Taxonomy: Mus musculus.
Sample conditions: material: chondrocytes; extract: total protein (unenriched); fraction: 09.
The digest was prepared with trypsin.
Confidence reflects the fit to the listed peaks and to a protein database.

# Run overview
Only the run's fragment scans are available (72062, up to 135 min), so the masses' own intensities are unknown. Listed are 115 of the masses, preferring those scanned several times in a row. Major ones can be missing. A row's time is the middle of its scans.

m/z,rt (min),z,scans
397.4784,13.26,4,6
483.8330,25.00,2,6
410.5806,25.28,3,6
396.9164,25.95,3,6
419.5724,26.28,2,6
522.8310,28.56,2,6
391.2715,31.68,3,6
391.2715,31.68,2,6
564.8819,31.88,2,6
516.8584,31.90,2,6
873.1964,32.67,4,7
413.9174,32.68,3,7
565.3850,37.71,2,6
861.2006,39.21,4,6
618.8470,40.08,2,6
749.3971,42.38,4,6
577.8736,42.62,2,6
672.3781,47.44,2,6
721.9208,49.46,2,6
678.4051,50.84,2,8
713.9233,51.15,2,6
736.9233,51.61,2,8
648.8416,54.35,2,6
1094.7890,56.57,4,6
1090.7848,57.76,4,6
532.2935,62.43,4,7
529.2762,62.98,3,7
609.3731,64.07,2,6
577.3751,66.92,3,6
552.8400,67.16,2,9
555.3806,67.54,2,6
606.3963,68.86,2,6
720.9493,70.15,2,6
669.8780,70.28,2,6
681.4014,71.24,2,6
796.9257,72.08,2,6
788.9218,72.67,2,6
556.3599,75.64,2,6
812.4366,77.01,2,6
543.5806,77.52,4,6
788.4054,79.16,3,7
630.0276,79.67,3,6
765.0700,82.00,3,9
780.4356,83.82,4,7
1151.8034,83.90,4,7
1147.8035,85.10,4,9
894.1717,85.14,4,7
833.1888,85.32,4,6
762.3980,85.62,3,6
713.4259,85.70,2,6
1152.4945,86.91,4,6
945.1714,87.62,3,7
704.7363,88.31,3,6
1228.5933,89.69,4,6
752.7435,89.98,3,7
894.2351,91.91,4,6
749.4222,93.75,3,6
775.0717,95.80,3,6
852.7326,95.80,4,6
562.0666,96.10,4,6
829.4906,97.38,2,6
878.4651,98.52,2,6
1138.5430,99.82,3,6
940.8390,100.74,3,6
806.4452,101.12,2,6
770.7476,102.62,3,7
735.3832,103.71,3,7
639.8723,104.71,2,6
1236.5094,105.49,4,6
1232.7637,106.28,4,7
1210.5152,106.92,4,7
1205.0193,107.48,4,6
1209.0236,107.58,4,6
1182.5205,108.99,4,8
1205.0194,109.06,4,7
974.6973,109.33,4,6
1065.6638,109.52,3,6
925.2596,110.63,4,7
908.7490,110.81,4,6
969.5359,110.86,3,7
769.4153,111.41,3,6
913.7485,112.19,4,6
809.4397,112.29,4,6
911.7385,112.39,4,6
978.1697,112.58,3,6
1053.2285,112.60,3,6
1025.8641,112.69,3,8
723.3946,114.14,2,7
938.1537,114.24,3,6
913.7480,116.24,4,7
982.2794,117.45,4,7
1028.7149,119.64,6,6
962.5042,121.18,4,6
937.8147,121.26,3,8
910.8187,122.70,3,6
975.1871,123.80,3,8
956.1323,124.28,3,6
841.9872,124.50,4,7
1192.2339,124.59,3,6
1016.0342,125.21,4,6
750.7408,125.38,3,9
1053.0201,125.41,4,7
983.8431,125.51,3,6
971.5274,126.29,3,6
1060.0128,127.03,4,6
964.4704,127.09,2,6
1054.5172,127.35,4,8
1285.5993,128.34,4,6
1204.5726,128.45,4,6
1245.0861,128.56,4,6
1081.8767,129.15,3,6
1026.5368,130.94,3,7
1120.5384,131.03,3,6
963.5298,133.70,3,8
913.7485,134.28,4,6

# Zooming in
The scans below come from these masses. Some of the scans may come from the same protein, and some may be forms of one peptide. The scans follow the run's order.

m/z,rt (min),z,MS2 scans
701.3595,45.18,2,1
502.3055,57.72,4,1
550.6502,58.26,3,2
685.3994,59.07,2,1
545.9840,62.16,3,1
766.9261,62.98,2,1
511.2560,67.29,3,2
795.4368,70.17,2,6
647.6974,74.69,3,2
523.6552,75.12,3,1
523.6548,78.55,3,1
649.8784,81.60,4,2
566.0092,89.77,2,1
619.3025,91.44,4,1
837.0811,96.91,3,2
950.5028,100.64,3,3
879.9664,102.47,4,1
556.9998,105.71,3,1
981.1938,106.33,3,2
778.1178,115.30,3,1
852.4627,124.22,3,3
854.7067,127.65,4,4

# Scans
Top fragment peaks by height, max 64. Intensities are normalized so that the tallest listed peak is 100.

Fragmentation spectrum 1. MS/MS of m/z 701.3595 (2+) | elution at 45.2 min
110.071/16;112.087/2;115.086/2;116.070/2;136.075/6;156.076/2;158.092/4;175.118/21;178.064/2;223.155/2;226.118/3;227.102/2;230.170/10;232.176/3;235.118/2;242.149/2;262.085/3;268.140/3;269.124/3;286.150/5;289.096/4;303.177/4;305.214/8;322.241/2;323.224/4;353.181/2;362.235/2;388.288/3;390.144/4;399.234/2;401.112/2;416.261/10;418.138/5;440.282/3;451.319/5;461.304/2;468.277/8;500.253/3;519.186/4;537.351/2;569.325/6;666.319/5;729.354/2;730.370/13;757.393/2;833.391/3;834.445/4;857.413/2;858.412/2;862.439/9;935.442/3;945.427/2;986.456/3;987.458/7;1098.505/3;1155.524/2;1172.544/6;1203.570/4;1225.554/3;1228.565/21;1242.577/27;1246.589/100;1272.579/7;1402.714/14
Ranked matches: {"(+304.21)-YTC(+57.02)QELQR": "99%"}
Labelled peaks:
* 112.09 = imm. R-NH3
* 136.08 = imm. Y
* 158.09 = y1-NH3
* 175.12 = y1
* 286.15 = y2-NH3
* 303.18 = y2
* 305.21 = cleaved tag
* 399.23 = y3-NH3
* 416.26 = y3
* 440.28 = a1
* 468.28 = b1
* 569.33 = b2
* 729.35 = b3
* 833.39 = y6
* 857.41 = b4
* 986.46 = b5

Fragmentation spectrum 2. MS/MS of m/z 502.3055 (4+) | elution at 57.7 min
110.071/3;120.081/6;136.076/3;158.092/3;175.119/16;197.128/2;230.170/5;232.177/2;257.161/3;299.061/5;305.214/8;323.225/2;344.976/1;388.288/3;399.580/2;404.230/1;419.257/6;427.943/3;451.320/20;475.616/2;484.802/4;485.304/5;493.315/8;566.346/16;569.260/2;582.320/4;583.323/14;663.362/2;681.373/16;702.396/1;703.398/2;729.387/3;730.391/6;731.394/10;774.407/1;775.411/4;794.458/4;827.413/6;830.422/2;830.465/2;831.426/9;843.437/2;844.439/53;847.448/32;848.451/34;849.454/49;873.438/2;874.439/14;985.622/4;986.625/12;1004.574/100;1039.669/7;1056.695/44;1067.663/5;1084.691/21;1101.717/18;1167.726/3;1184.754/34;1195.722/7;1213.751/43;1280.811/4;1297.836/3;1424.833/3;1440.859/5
Ranked matches: {"(+304.21)-RRPTLGVQLDDK(+304.21)": "99%"}
Labelled peaks:
* 305.21 = cleaved tag
* 451.32 = y1
* 484.80 = b6-NH3(2+)
* 493.32 = b6(2+)
* 566.35 = y2
* 663.36 = y3-H2O
* 681.37 = y3
* 794.46 = y4
* 985.62 = b6
* 1056.70 = a7
* 1067.66 = b7-NH3
* 1084.69 = b7
* 1195.72 = b8-NH3
* 1440.86 = b10

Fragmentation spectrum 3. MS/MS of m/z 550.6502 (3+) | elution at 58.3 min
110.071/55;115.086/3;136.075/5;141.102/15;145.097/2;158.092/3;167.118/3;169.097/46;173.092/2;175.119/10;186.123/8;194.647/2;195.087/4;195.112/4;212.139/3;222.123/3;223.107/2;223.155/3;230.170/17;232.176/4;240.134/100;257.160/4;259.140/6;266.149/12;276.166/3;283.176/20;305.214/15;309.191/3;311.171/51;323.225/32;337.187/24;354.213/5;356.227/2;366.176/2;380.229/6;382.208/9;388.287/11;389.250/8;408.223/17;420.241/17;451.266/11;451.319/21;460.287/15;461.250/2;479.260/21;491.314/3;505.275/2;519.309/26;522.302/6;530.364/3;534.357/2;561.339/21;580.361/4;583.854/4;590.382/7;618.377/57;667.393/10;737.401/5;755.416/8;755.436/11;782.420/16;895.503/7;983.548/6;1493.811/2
Ranked matches: {"(+304.21)-DVVHIDSEK(+304.21)": "99%"}
Labelled peaks:
* 110.07 = imm. H
* 305.21 = cleaved tag
* 366.18 = internal-HID
* 420.24 = b1
* 451.32 = y1
* 491.31 = a2
* 519.31 = b2
* 580.36 = y2
* 590.38 = a3
* 618.38 = b3
* 667.39 = y3
* 755.44 = b4
* 782.42 = y4
* 895.50 = y5
* 983.55 = b6

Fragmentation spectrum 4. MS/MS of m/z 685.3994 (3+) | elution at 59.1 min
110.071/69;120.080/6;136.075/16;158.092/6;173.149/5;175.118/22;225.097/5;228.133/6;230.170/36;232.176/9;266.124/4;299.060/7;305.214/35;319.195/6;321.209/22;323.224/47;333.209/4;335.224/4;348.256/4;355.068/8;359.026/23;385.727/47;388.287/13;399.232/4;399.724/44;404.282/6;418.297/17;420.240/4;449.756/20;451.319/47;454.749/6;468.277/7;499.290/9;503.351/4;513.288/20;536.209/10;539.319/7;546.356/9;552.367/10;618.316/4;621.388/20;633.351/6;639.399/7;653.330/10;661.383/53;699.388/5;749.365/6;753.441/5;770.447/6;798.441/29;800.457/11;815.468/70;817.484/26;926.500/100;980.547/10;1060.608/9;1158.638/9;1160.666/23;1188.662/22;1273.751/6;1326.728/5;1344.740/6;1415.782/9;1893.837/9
Ranked matches: {"(+304.21)-RLQDVSGQLNSTK(+304.21)": "98%"}
Labelled peaks:
* 305.21 = cleaved tag
* 451.32 = y1
* 552.37 = y2
* 621.39 = y3-H2O
* 639.40 = y3
* 699.39 = b10-H2O(2+)
* 753.44 = y4
* 800.46 = b4-NH3
* 817.48 = b4
* 1060.61 = b7
* 1160.67 = a8
* 1188.66 = b8
* 1415.78 = b10

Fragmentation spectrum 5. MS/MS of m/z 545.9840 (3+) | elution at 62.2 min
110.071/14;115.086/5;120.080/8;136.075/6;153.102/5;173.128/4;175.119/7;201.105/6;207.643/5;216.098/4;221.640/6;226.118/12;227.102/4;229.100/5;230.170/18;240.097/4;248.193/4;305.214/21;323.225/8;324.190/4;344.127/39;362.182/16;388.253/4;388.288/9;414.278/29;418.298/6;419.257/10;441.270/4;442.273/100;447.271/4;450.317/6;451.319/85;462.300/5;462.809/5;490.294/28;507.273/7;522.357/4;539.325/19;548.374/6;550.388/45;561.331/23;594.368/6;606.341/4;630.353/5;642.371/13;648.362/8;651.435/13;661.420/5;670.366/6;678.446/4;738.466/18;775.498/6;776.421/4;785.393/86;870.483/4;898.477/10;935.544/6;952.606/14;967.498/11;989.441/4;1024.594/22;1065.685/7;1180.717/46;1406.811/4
Ranked matches: {"(+304.21)-HPMDLSTVK(+304.21)": "99%"}
Labelled peaks:
* 110.07 = imm. H
* 201.11 = internal-PM-CO
* 221.64 = b1(2+)
* 229.10 = internal-PM
* 305.21 = cleaved tag
* 344.13 = internal-PMD
* 414.28 = a1
* 442.27 = b1
* 451.32 = y1
* 539.33 = b2
* 550.39 = y2
* 642.37 = a3
* 651.44 = y3
* 670.37 = b3
* 738.47 = y4
* 785.39 = b4
* 870.48 = a5
* 898.48 = b5
* 967.50 = b6-H2O

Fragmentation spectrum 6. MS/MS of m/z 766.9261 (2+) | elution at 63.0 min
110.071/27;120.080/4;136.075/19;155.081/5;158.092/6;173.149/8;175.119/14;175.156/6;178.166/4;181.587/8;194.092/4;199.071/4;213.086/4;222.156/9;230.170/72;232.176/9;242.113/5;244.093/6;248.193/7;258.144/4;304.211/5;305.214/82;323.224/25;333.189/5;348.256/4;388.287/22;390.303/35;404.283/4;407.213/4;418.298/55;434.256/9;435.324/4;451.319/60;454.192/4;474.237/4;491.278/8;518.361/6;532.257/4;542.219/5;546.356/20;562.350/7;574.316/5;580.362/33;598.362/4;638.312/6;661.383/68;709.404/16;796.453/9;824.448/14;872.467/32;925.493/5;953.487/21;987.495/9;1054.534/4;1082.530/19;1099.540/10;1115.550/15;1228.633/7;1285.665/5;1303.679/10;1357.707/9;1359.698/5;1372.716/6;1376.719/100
Ranked matches: {"(+304.21)-LQDYEQ(+0.98)K(+304.21)": "99%"}
Labelled peaks:
* 136.08 = imm. Y
* 244.09 = internal-QD
* 305.21 = cleaved tag
* 390.30 = a1
* 418.30 = b1
* 451.32 = y1
* 518.36 = a2
* 546.36 = b2
* 562.35 = y2-H2O
* 580.36 = y2
* 661.38 = b3
* 709.40 = y3
* 796.45 = a4
* 824.45 = b4
* 872.47 = y4
* 925.49 = a5
* 953.49 = b5
* 987.50 = y5
* 1054.53 = a6
* 1082.53 = b6
* 1115.55 = y6

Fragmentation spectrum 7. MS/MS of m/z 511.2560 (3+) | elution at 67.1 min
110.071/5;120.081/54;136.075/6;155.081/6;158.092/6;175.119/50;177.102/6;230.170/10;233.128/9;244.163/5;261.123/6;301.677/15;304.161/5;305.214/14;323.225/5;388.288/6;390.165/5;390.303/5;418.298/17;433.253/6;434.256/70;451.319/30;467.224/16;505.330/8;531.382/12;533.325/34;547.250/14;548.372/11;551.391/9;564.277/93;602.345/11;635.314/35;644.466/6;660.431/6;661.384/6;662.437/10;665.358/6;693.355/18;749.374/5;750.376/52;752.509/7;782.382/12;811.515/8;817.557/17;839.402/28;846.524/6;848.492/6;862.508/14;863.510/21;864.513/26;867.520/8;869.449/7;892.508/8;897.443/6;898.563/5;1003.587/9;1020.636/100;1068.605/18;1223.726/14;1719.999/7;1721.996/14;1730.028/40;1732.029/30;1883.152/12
Ranked matches: {"(+304.21)-EVC(+57.02)GFAPYER": "99%"}
Labelled peaks:
* 120.08 = imm. F
* 136.08 = imm. Y
* 158.09 = y1-NH3
* 175.12 = y1
* 233.13 = internal-PY-CO
* 261.12 = internal-PY
* 304.16 = y2
* 305.21 = cleaved tag
* 390.17 = internal-PYE
* 434.26 = b1
* 467.22 = y3
* 505.33 = a2
* 533.33 = b2
* 547.25 = y4-NH3
* 564.28 = y4
* 635.31 = y5
* 665.36 = a3
* 693.36 = b3
* 750.38 = b4
* 782.38 = y6
* 839.40 = y7
* 869.45 = a5
* 897.44 = b5

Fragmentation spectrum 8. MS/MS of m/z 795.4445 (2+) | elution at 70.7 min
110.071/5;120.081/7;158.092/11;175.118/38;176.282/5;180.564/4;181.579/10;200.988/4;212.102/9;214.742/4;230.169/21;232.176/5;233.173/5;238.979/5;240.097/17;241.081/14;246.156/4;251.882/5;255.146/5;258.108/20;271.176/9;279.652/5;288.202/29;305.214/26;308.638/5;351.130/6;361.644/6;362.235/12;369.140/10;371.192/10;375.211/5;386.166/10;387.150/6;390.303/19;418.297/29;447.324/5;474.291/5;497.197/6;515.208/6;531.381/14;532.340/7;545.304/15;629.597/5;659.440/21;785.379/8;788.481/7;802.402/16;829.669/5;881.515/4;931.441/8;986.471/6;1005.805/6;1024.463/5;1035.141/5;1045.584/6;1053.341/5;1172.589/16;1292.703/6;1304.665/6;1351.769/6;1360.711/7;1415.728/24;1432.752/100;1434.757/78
Ranked matches: {"(+304.21)-LLQEQEQELR": "99%"}
Labelled peaks:
* 158.09 = y1-NH3
* 175.12 = y1
* 271.18 = y2-NH3
* 288.20 = y2
* 305.21 = cleaved tag
* 369.14 = internal-EQE-H2O
* 371.19 = internal-LQE
* 386.17 = internal-QEQ
* 387.15 = internal-EQE
* 390.30 = a1
* 418.30 = b1
* 515.21 = internal-QEQE
* 531.38 = b2
* 545.30 = y4
* 659.44 = b3
* 785.38 = y6-NH3
* 788.48 = b4
* 802.40 = y6
* 931.44 = y7
* 1045.58 = b6
* 1172.59 = y9

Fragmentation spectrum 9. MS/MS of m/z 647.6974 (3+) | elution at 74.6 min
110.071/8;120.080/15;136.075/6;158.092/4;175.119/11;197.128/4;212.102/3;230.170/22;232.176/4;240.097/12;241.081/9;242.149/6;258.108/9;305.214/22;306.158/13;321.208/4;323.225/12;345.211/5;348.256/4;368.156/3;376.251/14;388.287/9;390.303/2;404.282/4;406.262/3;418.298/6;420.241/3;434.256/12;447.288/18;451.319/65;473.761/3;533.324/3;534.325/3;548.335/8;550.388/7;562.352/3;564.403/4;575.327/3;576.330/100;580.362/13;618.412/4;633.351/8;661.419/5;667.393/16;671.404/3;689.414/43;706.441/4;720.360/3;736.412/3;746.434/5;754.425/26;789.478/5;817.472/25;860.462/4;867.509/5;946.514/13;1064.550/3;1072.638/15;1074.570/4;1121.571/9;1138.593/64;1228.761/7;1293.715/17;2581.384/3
Ranked matches: {"(+304.21)-AAELQEQLSSEK(+304.21)": "99%"}
Labelled peaks:
* 240.10 = internal-QE-H2O
* 242.15 = internal-LQ
* 258.11 = internal-QE
* 305.21 = cleaved tag
* 348.26 = a1
* 376.25 = b1
* 434.26 = y5(2+)
* 447.29 = b2
* 451.32 = y1
* 548.34 = a3
* 562.35 = y2-H2O
* 576.33 = b3
* 580.36 = y2
* 661.42 = a4
* 667.39 = y3
* 671.40 = b4-H2O
* 689.41 = b4
* 736.41 = y4-H2O
* 754.43 = y4
* 789.48 = a5
* 817.47 = b5
* 867.51 = y5
* 946.51 = b6
* 1074.57 = b7

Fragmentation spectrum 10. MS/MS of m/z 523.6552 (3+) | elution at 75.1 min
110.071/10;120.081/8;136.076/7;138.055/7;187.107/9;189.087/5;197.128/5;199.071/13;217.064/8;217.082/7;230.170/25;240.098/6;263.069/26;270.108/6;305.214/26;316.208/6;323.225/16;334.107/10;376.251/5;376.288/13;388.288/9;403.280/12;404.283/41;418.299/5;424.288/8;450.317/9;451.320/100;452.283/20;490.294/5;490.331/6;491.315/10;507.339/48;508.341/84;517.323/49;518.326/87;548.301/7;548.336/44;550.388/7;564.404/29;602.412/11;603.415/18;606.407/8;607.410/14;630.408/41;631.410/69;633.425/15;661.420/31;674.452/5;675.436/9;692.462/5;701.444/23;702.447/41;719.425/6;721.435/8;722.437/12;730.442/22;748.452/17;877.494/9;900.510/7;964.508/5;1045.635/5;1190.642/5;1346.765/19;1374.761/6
Ranked matches: {"(+304.21)-VSGLSEQLK(+304.21)": "99%"}
Labelled peaks:
* 305.21 = cleaved tag
* 376.29 = a1
* 404.28 = b1
* 451.32 = y1
* 491.32 = b2
* 548.34 = b3
* 564.40 = y2
* 633.43 = a4
* 661.42 = b4
* 674.45 = y3-H2O
* 675.44 = y3-NH3
* 692.46 = y3
* 730.44 = b5-H2O
* 748.45 = b5
* 877.49 = b6
Probable second peptide in the scan: (+304.21)-VNLAM(+15.99)DVGK(+304.21)/3 at m/z 524.31, with y2 508.34, b2 518.33, y3 607.41, b3 631.41, b4 702.45, y4 722.44, b6 964.51

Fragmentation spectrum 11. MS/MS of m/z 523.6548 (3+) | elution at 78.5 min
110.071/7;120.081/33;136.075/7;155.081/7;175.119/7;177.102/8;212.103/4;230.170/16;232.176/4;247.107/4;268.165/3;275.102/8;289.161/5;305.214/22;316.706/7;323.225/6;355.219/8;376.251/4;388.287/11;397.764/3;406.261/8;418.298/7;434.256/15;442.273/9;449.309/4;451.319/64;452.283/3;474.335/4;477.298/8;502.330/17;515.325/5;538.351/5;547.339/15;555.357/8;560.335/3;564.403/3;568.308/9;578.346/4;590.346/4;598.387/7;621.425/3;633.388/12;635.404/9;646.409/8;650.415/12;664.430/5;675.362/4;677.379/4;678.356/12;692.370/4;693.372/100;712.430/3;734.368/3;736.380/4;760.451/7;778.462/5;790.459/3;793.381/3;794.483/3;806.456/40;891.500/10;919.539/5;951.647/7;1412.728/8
Ranked matches: {"(+304.21)-TATDLLQAK(+304.21)": "99%"}
Labelled peaks:
* 305.21 = cleaved tag
* 406.26 = b1
* 451.32 = y1
* 477.30 = b2
* 560.34 = b3-H2O
* 578.35 = b3
* 633.39 = y3-NH3
* 650.42 = y3
* 675.36 = b4-H2O
* 693.37 = b4
* 778.46 = a5
* 806.46 = b5
* 919.54 = b6

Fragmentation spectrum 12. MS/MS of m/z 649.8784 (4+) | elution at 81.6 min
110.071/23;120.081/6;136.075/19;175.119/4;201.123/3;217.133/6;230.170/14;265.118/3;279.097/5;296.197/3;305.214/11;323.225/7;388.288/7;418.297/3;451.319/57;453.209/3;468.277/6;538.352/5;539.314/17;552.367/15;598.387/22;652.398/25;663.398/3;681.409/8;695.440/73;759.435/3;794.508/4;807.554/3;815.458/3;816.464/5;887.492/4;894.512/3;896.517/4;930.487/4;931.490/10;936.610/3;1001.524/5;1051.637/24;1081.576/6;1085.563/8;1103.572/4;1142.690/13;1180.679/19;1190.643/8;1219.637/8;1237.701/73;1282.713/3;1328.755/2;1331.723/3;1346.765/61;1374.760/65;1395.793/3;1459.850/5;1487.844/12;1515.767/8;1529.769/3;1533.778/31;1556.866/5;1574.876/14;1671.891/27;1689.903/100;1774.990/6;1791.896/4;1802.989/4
Ranked matches: {"(+304.21)-K(+304.21)AQDEGHLSDIVPFK(+304.21)": "99%"}
Labelled peaks:
* 110.07 = imm. H
* 120.08 = imm. F
* 201.12 = internal-LS
* 305.21 = cleaved tag
* 451.32 = y1
* 453.21 = internal-HLSD
* 598.39 = y2
* 695.44 = y3
* 794.51 = y4
* 930.49 = y14(2+)
* 936.61 = b3
* 1051.64 = b4
* 1180.68 = b5
* 1237.70 = b6
* 1346.77 = a7
* 1374.76 = b7
* 1459.85 = a8
* 1487.84 = b8
* 1556.87 = b9-H2O
* 1574.88 = b9
* 1671.89 = b10-H2O
* 1689.90 = b10
* 1774.99 = a11
* 1802.99 = b11
Probable second peptide in the scan: (+304.21)-YALYDATYETK(+304.21)/3 at m/z 649.35, with b2 539.31, y2 552.37, b3 652.40, y3 681.41, b4 815.46, b6 1001.52

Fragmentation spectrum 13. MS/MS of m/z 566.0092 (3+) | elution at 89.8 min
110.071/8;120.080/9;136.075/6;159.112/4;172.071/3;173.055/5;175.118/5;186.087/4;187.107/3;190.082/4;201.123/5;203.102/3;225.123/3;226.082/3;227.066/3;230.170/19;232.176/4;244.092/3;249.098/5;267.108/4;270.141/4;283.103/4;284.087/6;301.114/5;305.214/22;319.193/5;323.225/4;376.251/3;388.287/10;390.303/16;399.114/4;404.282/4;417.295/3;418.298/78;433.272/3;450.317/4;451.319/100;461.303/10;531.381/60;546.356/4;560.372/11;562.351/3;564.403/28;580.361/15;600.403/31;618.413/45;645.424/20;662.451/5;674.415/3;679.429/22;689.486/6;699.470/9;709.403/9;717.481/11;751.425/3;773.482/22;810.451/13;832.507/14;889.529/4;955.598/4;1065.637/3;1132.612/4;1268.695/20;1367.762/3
Ranked matches: {"(+304.21)-LINQLTEEK(+304.21)": "99%"}
Labelled peaks:
* 305.21 = cleaved tag
* 390.30 = a1
* 418.30 = b1
* 451.32 = y1
* 531.38 = b2
* 562.35 = y2-H2O
* 580.36 = y2
* 645.42 = b3
* 709.40 = y3
* 773.48 = b4
* 810.45 = y4

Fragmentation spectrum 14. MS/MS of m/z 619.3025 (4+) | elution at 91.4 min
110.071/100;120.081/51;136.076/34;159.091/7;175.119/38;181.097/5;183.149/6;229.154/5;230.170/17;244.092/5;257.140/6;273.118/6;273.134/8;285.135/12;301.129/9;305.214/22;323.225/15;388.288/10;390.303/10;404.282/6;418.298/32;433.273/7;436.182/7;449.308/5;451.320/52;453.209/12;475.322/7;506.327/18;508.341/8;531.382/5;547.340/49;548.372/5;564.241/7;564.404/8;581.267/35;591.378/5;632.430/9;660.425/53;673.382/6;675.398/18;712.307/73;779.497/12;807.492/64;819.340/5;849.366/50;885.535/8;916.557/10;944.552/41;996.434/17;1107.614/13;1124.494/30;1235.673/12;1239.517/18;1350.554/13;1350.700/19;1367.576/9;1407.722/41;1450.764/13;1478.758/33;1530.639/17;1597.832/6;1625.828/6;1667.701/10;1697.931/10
Ranked matches: {"(+304.21)-IELFHYQDGAFHMQYDR": "99%"}
Labelled peaks:
* 110.07 = imm. H
* 120.08 = imm. F
* 136.08 = imm. Y
* 175.12 = y1
* 244.09 = internal-QD
* 257.14 = internal-FH-CO
* 273.12 = y2-NH3
* 273.13 = internal-HY-CO
* 285.14 = internal-FH
* 301.13 = internal-HY
* 305.21 = cleaved tag
* 390.30 = a1
* 418.30 = b1
* 436.18 = y3-NH3
* 453.21 = y3
* 547.34 = b2
* 564.24 = y4-NH3
* 581.27 = y4
* 632.43 = a3
* 660.43 = b3
* 712.31 = y5
* 779.50 = a4
* 807.49 = b4
* 849.37 = y6
* 916.56 = a5
* 944.55 = b5
* 996.43 = y7
* 1107.61 = b6
* 1124.49 = y9
* 1235.67 = b7
* 1239.52 = y10
* 1350.55 = y11-NH3
* 1350.70 = b8
* 1367.58 = y11
* 1407.72 = b9
* 1450.76 = a10
* 1478.76 = b10
* 1530.64 = y12
* 1597.83 = a11
* 1625.83 = b11
* 1667.70 = y13

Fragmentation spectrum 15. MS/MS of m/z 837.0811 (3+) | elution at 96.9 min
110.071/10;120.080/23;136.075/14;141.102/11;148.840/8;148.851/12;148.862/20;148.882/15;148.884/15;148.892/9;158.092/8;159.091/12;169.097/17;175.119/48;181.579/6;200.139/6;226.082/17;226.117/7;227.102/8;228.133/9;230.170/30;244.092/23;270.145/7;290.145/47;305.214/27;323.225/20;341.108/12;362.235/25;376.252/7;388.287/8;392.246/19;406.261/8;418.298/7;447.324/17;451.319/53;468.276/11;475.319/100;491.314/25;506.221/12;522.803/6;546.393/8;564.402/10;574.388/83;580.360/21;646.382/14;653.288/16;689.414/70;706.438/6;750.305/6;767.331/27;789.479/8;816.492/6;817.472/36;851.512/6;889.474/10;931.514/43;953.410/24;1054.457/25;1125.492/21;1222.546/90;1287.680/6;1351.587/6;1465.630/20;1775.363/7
Ranked matches: {"(+304.21)-GLVDQNLNEPATWNFTDDR": "99%"}
Labelled peaks:
* 120.08 = imm. F
* 141.10 = internal-PA-CO
* 158.09 = y1-NH3
* 159.09 = imm. W
* 169.10 = internal-PA
* 175.12 = y1
* 200.14 = internal-NL-CO
* 227.10 = internal-EP
* 228.13 = internal-NL
* 244.09 = internal-DQ
* 270.15 = internal-PAT
* 290.15 = y2
* 305.21 = cleaved tag
* 362.24 = b1
* 447.32 = a2
* 475.32 = b2
* 506.22 = y4
* 546.39 = a3
* 574.39 = b3
* 653.29 = y5
* 689.41 = b4
* 750.31 = y6-NH3
* 767.33 = y6
* 789.48 = a5
* 817.47 = b5
* 931.51 = b6
* 953.41 = y7
* 1054.46 = y8
* 1125.49 = y9
* 1222.55 = y10
* 1287.68 = b9
* 1351.59 = y11
* 1465.63 = y12

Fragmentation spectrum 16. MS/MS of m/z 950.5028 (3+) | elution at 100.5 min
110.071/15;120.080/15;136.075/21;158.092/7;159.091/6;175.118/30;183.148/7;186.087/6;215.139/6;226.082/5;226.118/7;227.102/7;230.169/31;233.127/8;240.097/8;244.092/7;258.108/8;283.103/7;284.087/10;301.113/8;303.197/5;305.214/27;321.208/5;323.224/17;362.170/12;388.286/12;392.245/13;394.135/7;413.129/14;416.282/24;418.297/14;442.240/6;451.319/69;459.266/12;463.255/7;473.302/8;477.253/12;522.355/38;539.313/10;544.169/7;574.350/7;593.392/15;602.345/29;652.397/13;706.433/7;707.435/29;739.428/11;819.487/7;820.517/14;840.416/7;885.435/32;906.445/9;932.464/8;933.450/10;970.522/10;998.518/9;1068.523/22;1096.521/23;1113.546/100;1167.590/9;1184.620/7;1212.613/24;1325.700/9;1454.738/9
Ranked matches: {"(+304.21)-LGEHNIDELEGNEQFINAAK(+304.21)": "40%", "anything else": "60%"}
Labelled peaks:
* 110.07 = imm. H
* 120.08 = imm. F
* 283.10 = internal-EGN-H2O
* 301.11 = internal-EGN
* 305.21 = cleaved tag
* 418.30 = b1
* 451.32 = y1
* 522.36 = y2
* 593.39 = y3
* 707.44 = y4
* 820.52 = y5
* 932.46 = y14-H2O(2+)
* 933.45 = b14-NH3(2+)
* 1184.62 = a8
* 1212.61 = b8
* 1325.70 = b9
* 1454.74 = b10

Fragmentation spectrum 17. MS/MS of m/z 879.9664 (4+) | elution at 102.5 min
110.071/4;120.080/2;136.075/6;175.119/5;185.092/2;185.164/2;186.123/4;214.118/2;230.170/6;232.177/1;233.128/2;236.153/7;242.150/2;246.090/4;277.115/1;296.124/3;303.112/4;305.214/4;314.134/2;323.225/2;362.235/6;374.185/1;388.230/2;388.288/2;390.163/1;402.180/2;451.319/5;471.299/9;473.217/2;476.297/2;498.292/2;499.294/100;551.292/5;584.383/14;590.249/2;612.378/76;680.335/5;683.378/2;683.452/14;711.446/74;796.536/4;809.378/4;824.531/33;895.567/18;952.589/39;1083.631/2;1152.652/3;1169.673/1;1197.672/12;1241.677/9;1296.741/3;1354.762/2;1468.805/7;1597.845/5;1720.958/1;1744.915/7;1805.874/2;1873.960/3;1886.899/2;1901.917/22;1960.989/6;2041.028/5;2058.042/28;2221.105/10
Ranked matches: {"(+304.21)-GHIVLAGMNVYPSEFENIK(+304.21)EEYNVR": "99%"}
Labelled peaks:
* 110.07 = imm. H
* 120.08 = imm. F
* 136.08 = imm. Y
* 175.12 = y1
* 185.09 = internal-PS
* 186.12 = internal-NV-CO
* 214.12 = internal-NV
* 242.15 = internal-LAG
* 246.09 = internal-MN
* 296.12 = internal-PSE-H2O
* 303.11 = internal-GMN
* 305.21 = cleaved tag
* 314.13 = internal-PSE
* 362.24 = b1
* 388.23 = y3
* 402.18 = internal-GMNV
* 471.30 = a2
* 499.29 = b2
* 551.29 = y4
* 584.38 = a3
* 590.25 = internal-PSEFE
* 612.38 = b3
* 680.34 = y5
* 683.45 = a4
* 711.45 = b4
* 796.54 = a5
* 809.38 = y6
* 824.53 = b5
* 895.57 = b6
* 952.59 = b7
* 1083.63 = b8
* 1169.67 = a9
* 1197.67 = b9
* 1241.68 = y7
* 1296.74 = b10
* 1354.76 = y8
* 1468.81 = y9
* 1597.85 = y10
* 1744.92 = y11
* 1873.96 = y12
* 1960.99 = y13
* 2041.03 = y14-NH3
* 2058.04 = y14
* 2221.11 = y15

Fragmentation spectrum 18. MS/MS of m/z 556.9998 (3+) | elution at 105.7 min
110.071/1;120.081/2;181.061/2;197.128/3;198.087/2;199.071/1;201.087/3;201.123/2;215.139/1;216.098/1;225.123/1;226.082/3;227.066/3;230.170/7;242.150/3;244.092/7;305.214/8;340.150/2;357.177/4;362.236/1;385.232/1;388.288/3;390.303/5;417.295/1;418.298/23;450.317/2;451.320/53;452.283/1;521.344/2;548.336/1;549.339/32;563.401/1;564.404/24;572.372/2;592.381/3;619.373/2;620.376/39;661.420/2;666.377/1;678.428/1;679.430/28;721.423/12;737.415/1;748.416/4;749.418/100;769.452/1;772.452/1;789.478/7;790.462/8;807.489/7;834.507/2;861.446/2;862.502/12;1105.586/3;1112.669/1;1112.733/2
Ranked matches: {"(+304.21)-LMAEIQDLK(+304.21)": "99%"}
Labelled peaks:
* 201.09 = internal-AE
* 216.10 = internal-QD-CO
* 242.15 = internal-IQ
* 244.09 = internal-QD
* 305.21 = cleaved tag
* 357.18 = internal-IQD
* 390.30 = a1
* 418.30 = b1
* 451.32 = y1
* 521.34 = a2
* 549.34 = b2
* 564.40 = y2
* 592.38 = a3
* 620.38 = b3
* 661.42 = y3-H2O
* 679.43 = y3
* 721.42 = a4
* 749.42 = b4
* 789.48 = y4-H2O
* 790.46 = y4-NH3
* 807.49 = y4
* 834.51 = a5
* 862.50 = b5
* 1105.59 = b7

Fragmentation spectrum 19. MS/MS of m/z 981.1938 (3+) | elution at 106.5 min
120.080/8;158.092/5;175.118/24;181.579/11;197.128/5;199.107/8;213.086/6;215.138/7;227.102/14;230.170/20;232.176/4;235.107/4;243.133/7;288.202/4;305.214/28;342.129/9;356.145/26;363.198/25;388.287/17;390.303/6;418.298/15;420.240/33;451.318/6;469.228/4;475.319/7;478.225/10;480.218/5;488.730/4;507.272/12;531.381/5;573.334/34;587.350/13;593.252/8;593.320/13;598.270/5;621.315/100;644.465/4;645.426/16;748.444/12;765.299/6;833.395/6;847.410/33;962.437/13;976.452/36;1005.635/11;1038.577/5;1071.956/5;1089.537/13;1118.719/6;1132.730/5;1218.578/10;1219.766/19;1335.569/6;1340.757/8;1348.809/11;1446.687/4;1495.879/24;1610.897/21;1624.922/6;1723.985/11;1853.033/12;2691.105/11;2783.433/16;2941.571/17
Ranked matches: {"(+304.21)-DSNPEEIEIDFETLK(+304.21)PSTLR": "99%"}
Labelled peaks:
* 120.08 = imm. F
* 158.09 = y1-NH3
* 175.12 = y1
* 197.13 = internal-TL-H2O
* 199.11 = internal-PE-CO
* 215.14 = internal-TL
* 227.10 = internal-PE
* 243.13 = internal-EI
* 288.20 = y2
* 305.21 = cleaved tag
* 356.15 = internal-PEE
* 420.24 = b1
* 469.23 = internal-PEEI
* 507.27 = b2
* 573.33 = y5
* 593.32 = a3
* 598.27 = internal-PEEIE
* 621.32 = b3
* 748.44 = y10(2+)
* 847.41 = b5
* 976.45 = b6
* 1005.64 = y6
* 1089.54 = b7
* 1118.72 = y7
* 1218.58 = b8
* 1219.77 = y8
* 1348.81 = y9
* 1446.69 = b10
* 1495.88 = y10
* 1610.90 = y11
* 1723.99 = y12
* 1853.03 = y13
* 2941.57 = prec

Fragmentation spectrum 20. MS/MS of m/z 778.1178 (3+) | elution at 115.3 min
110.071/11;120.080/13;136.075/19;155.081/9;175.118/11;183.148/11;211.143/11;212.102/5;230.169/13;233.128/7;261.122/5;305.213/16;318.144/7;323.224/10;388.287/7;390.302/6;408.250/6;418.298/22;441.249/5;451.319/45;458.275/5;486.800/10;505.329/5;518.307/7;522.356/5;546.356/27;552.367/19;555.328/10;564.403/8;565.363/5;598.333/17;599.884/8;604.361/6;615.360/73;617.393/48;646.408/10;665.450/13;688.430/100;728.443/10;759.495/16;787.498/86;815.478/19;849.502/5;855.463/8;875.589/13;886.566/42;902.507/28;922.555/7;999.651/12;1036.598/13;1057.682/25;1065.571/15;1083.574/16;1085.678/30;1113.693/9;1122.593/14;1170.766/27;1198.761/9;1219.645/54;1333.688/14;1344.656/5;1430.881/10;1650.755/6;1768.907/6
Ranked matches: {"(+304.21)-LQAAVVLNPGYSSIPPVFR": "99%"}
Labelled peaks:
* 120.08 = imm. F
* 136.08 = imm. Y
* 155.08 = internal-PG
* 175.12 = y1
* 183.15 = internal-IP-CO
* 211.14 = internal-IP
* 212.10 = internal-NP
* 305.21 = cleaved tag
* 318.14 = internal-PGY
* 390.30 = a1
* 418.30 = b1
* 441.25 = internal-PPVF
* 518.31 = y4
* 546.36 = b2
* 598.33 = y5-NH3
* 615.36 = y5
* 617.39 = b3
* 688.43 = b4
* 728.44 = y6
* 787.50 = b5
* 815.48 = y7
* 886.57 = b6
* 902.51 = y8
* 999.65 = b7
* 1065.57 = y9
* 1113.69 = b8
* 1122.59 = y10
* 1219.65 = y11
* 1333.69 = y12

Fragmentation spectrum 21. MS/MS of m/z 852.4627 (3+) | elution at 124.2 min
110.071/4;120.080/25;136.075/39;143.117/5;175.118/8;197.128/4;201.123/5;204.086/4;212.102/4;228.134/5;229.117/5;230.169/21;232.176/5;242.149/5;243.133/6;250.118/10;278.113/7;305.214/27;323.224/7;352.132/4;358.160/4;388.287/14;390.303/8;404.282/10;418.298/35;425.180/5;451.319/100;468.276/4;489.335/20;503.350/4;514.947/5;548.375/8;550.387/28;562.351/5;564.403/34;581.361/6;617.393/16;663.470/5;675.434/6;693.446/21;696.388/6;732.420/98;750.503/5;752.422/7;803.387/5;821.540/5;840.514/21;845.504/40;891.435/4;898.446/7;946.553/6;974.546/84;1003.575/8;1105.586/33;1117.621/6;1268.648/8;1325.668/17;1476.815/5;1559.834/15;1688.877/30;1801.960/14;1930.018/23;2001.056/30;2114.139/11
Ranked matches: {"(+304.21)-IAQDLEMYGINYFEIK(+304.21)": "99%"}
Labelled peaks:
* 120.08 = imm. F
* 136.08 = imm. Y
* 201.12 = internal-DL-CO
* 228.13 = internal-IN
* 229.12 = internal-DL
* 243.13 = internal-LE
* 250.12 = internal-NY-CO
* 278.11 = internal-NY
* 305.21 = cleaved tag
* 352.13 = internal-MYG
* 358.16 = internal-DLE
* 390.30 = a1
* 418.30 = b1
* 425.18 = internal-NYF
* 451.32 = y1
* 489.34 = b2
* 564.40 = y2
* 617.39 = b3
* 675.43 = y3-H2O
* 693.45 = y3
* 732.42 = b4
* 840.51 = y4
* 845.50 = b5
* 946.55 = a6
* 974.55 = b6
* 1003.58 = y5
* 1105.59 = b7
* 1117.62 = y6
* 1268.65 = b8
* 1325.67 = b9

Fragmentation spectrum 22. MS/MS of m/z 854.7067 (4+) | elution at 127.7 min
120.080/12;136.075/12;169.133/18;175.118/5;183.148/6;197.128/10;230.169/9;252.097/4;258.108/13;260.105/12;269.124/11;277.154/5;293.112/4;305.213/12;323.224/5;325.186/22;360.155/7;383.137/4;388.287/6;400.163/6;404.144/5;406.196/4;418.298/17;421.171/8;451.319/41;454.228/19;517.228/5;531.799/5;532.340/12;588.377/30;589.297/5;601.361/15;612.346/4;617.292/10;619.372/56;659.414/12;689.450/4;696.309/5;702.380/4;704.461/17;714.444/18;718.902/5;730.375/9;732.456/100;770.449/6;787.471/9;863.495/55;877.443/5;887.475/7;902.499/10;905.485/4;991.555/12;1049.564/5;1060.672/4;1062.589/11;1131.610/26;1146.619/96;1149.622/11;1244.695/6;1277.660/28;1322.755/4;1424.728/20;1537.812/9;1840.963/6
Ranked matches: {"(+304.21)-LNSIMQASLPVQEYLFMPFDQAHK(+304.21)": "99%"}
Labelled peaks:
* 120.08 = imm. F
* 136.08 = imm. Y
* 169.13 = internal-PV-CO
* 197.13 = internal-PV
* 258.11 = internal-QE
* 260.11 = internal-MQ
* 277.15 = internal-YL
* 293.11 = internal-EY
* 305.21 = cleaved tag
* 325.19 = internal-PVQ
* 360.16 = internal-PFD
* 406.20 = internal-EYL
* 418.30 = b1
* 421.17 = internal-QEY
* 451.32 = y1
* 454.23 = internal-PVQE
* 532.34 = b2
* 588.38 = y2
* 601.36 = b3-H2O
* 617.29 = internal-PVQEY
* 619.37 = b3
* 659.41 = y3
* 696.31 = internal-PFDQAH
* 704.46 = a4
* 714.44 = b4-H2O
* 730.38 = internal-PVQEYL
* 732.46 = b4
* 770.45 = y4-NH3
* 787.47 = y4
* 863.50 = b5
* 902.50 = y5
* 991.56 = b6
* 1049.56 = y6
* 1062.59 = b7
* 1131.61 = b8-H2O
* 1146.62 = y7
* 1149.62 = b8
* 1244.70 = b9-H2O
* 1277.66 = y8
* 1424.73 = y9
* 1537.81 = y10

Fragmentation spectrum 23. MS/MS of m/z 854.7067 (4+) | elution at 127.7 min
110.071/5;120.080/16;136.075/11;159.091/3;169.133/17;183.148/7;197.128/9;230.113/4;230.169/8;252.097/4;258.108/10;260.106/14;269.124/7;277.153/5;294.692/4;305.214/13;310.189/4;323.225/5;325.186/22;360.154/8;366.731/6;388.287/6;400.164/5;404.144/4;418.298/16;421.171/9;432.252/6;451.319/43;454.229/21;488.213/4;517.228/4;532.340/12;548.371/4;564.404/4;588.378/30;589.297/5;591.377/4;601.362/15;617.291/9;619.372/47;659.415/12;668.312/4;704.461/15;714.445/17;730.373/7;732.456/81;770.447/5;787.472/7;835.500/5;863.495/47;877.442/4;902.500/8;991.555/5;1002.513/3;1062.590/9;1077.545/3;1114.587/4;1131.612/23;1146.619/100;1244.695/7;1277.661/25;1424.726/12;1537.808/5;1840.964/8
Same precursor as scan 22 and at about the same time. Shared peaks include scan 22's y2, y3, y4, y5, y7, y8, y9 and y10.
Ranked matches: {"(+304.21)-LNSIMQASLPVQEYLFMPFDQAHK(+304.21)": "99%"}
Labelled peaks:
* 110.07 = imm. H
* 120.08 = imm. F
* 136.08 = imm. Y
* 169.13 = internal-PV-CO
* 197.13 = internal-PV
* 230.11 = internal-QE-CO
* 258.11 = internal-QE
* 260.11 = internal-MQ
* 277.15 = internal-YL
* 294.69 = y2(2+)
* 305.21 = cleaved tag
* 325.19 = internal-PVQ
* 360.15 = internal-PFD
* 418.30 = b1
* 421.17 = internal-QEY
* 451.32 = y1
* 454.23 = internal-PVQE
* 488.21 = internal-PFDQ
* 532.34 = b2
* 588.38 = y2
* 591.38 = a3
* 601.36 = b3-H2O
* 617.29 = internal-PVQEY
* 619.37 = b3
* 659.42 = y3
* 704.46 = a4
* 714.45 = b4-H2O
* 730.37 = internal-PVQEYL
* 732.46 = b4
* 770.45 = y4-NH3
* 787.47 = y4
* 835.50 = a5
* 863.50 = b5
* 902.50 = y5
* 991.56 = b6
* 1062.59 = b7
* 1077.55 = y15(2+)
* 1131.61 = b8-H2O
* 1146.62 = y7
* 1244.70 = b9-H2O
* 1277.66 = y8
* 1424.73 = y9
* 1537.81 = y10

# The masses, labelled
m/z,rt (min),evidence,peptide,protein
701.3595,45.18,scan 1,(+304.21)-YTC(+57.02)QELQR,Thoc5
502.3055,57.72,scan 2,(+304.21)-RRPTLGVQLDDK(+304.21),Thoc5
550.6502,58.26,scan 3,(+304.21)-DVVHIDSEK(+304.21),Pdia5
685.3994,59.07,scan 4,(+304.21)-RLQDVSGQLNSTK(+304.21),Brd2
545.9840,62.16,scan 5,(+304.21)-HPMDLSTVK(+304.21),Brd2 (or a close relative)
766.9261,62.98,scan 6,(+304.21)-LQDYEQ(+0.98)K(+304.21),Ezr
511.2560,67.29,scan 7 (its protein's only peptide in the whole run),(+304.21)-EVC(+57.02)GFAPYER,Rpl36 (rests on one peptide)
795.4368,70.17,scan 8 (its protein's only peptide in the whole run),(+304.21)-LLQEQEQELR,Prc1 (rests on one peptide)
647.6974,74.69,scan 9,(+304.21)-AAELQEQLSSEK(+304.21),Akap9
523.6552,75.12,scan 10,(+304.21)-VSGLSEQLK(+304.21),Akap9
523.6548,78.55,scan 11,(+304.21)-TATDLLQAK(+304.21),Akap9
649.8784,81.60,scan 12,(+304.21)-K(+304.21)AQDEGHLSDIVPFK(+304.21),Hadhb
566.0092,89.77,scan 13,(+304.21)-LINQLTEEK(+304.21),Akap9
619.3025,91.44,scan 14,(+304.21)-IELFHYQDGAFHMQYDR,Pdia5
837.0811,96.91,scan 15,(+304.21)-GLVDQNLNEPATWNFTDDR,Akap9
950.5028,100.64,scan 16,(+304.21)-LGEHNIDELEGNEQFINAAK(+304.21) (only a guess),-
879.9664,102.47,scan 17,(+304.21)-GHIVLAGMNVYPSEFENIK(+304.21)EEYNVR,Pdia5
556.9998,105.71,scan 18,(+304.21)-LMAEIQDLK(+304.21),Thoc5
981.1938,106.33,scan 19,(+304.21)-DSNPEEIEIDFETLK(+304.21)PSTLR,Brd2
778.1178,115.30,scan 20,(+304.21)-LQAAVVLNPGYSSIPPVFR,Thoc5
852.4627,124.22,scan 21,(+304.21)-IAQDLEMYGINYFEIK(+304.21),Ezr
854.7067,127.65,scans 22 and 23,(+304.21)-LNSIMQASLPVQEYLFMPFDQAHK(+304.21),Thoc5

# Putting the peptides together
- Scans 1, 2, 18, 20, 22 and 23: 5 peptides of THO complex subunit 5 homolog (Thoc5, Q8BKT7). These scans cover residues 57-73, 233-256, 325-336 and 563-581 of its 683 residues.
- Scans 3, 14 and 17: 3 peptides of Protein disulfide-isomerase A5 (Pdia5, Q921X9). These scans cover residues 106-122, 150-158 and 199-223 of its 517 residues.
- Scans 4, 5 and 19: 3 peptides of Bromodomain-containing protein 2 (Brd2, Q7JJ13). These scans cover residues 391-399, 676-695 and 737-749 of its 798 residues. 1 of the peptides could also come from a close relative.
- Scans 6 and 21: 2 peptides of Ezrin (Ezr, P26040). These scans cover residues 194-209 and 351-357 of its 586 residues.
- Scans 9, 10, 11, 13 and 15: 5 peptides of A-kinase anchor protein 9 (Akap9, Q70FJ1). These scans cover residues 245-253, 933-941, 3038-3049, 3349-3367 and 3488-3496 of its 3797 residues.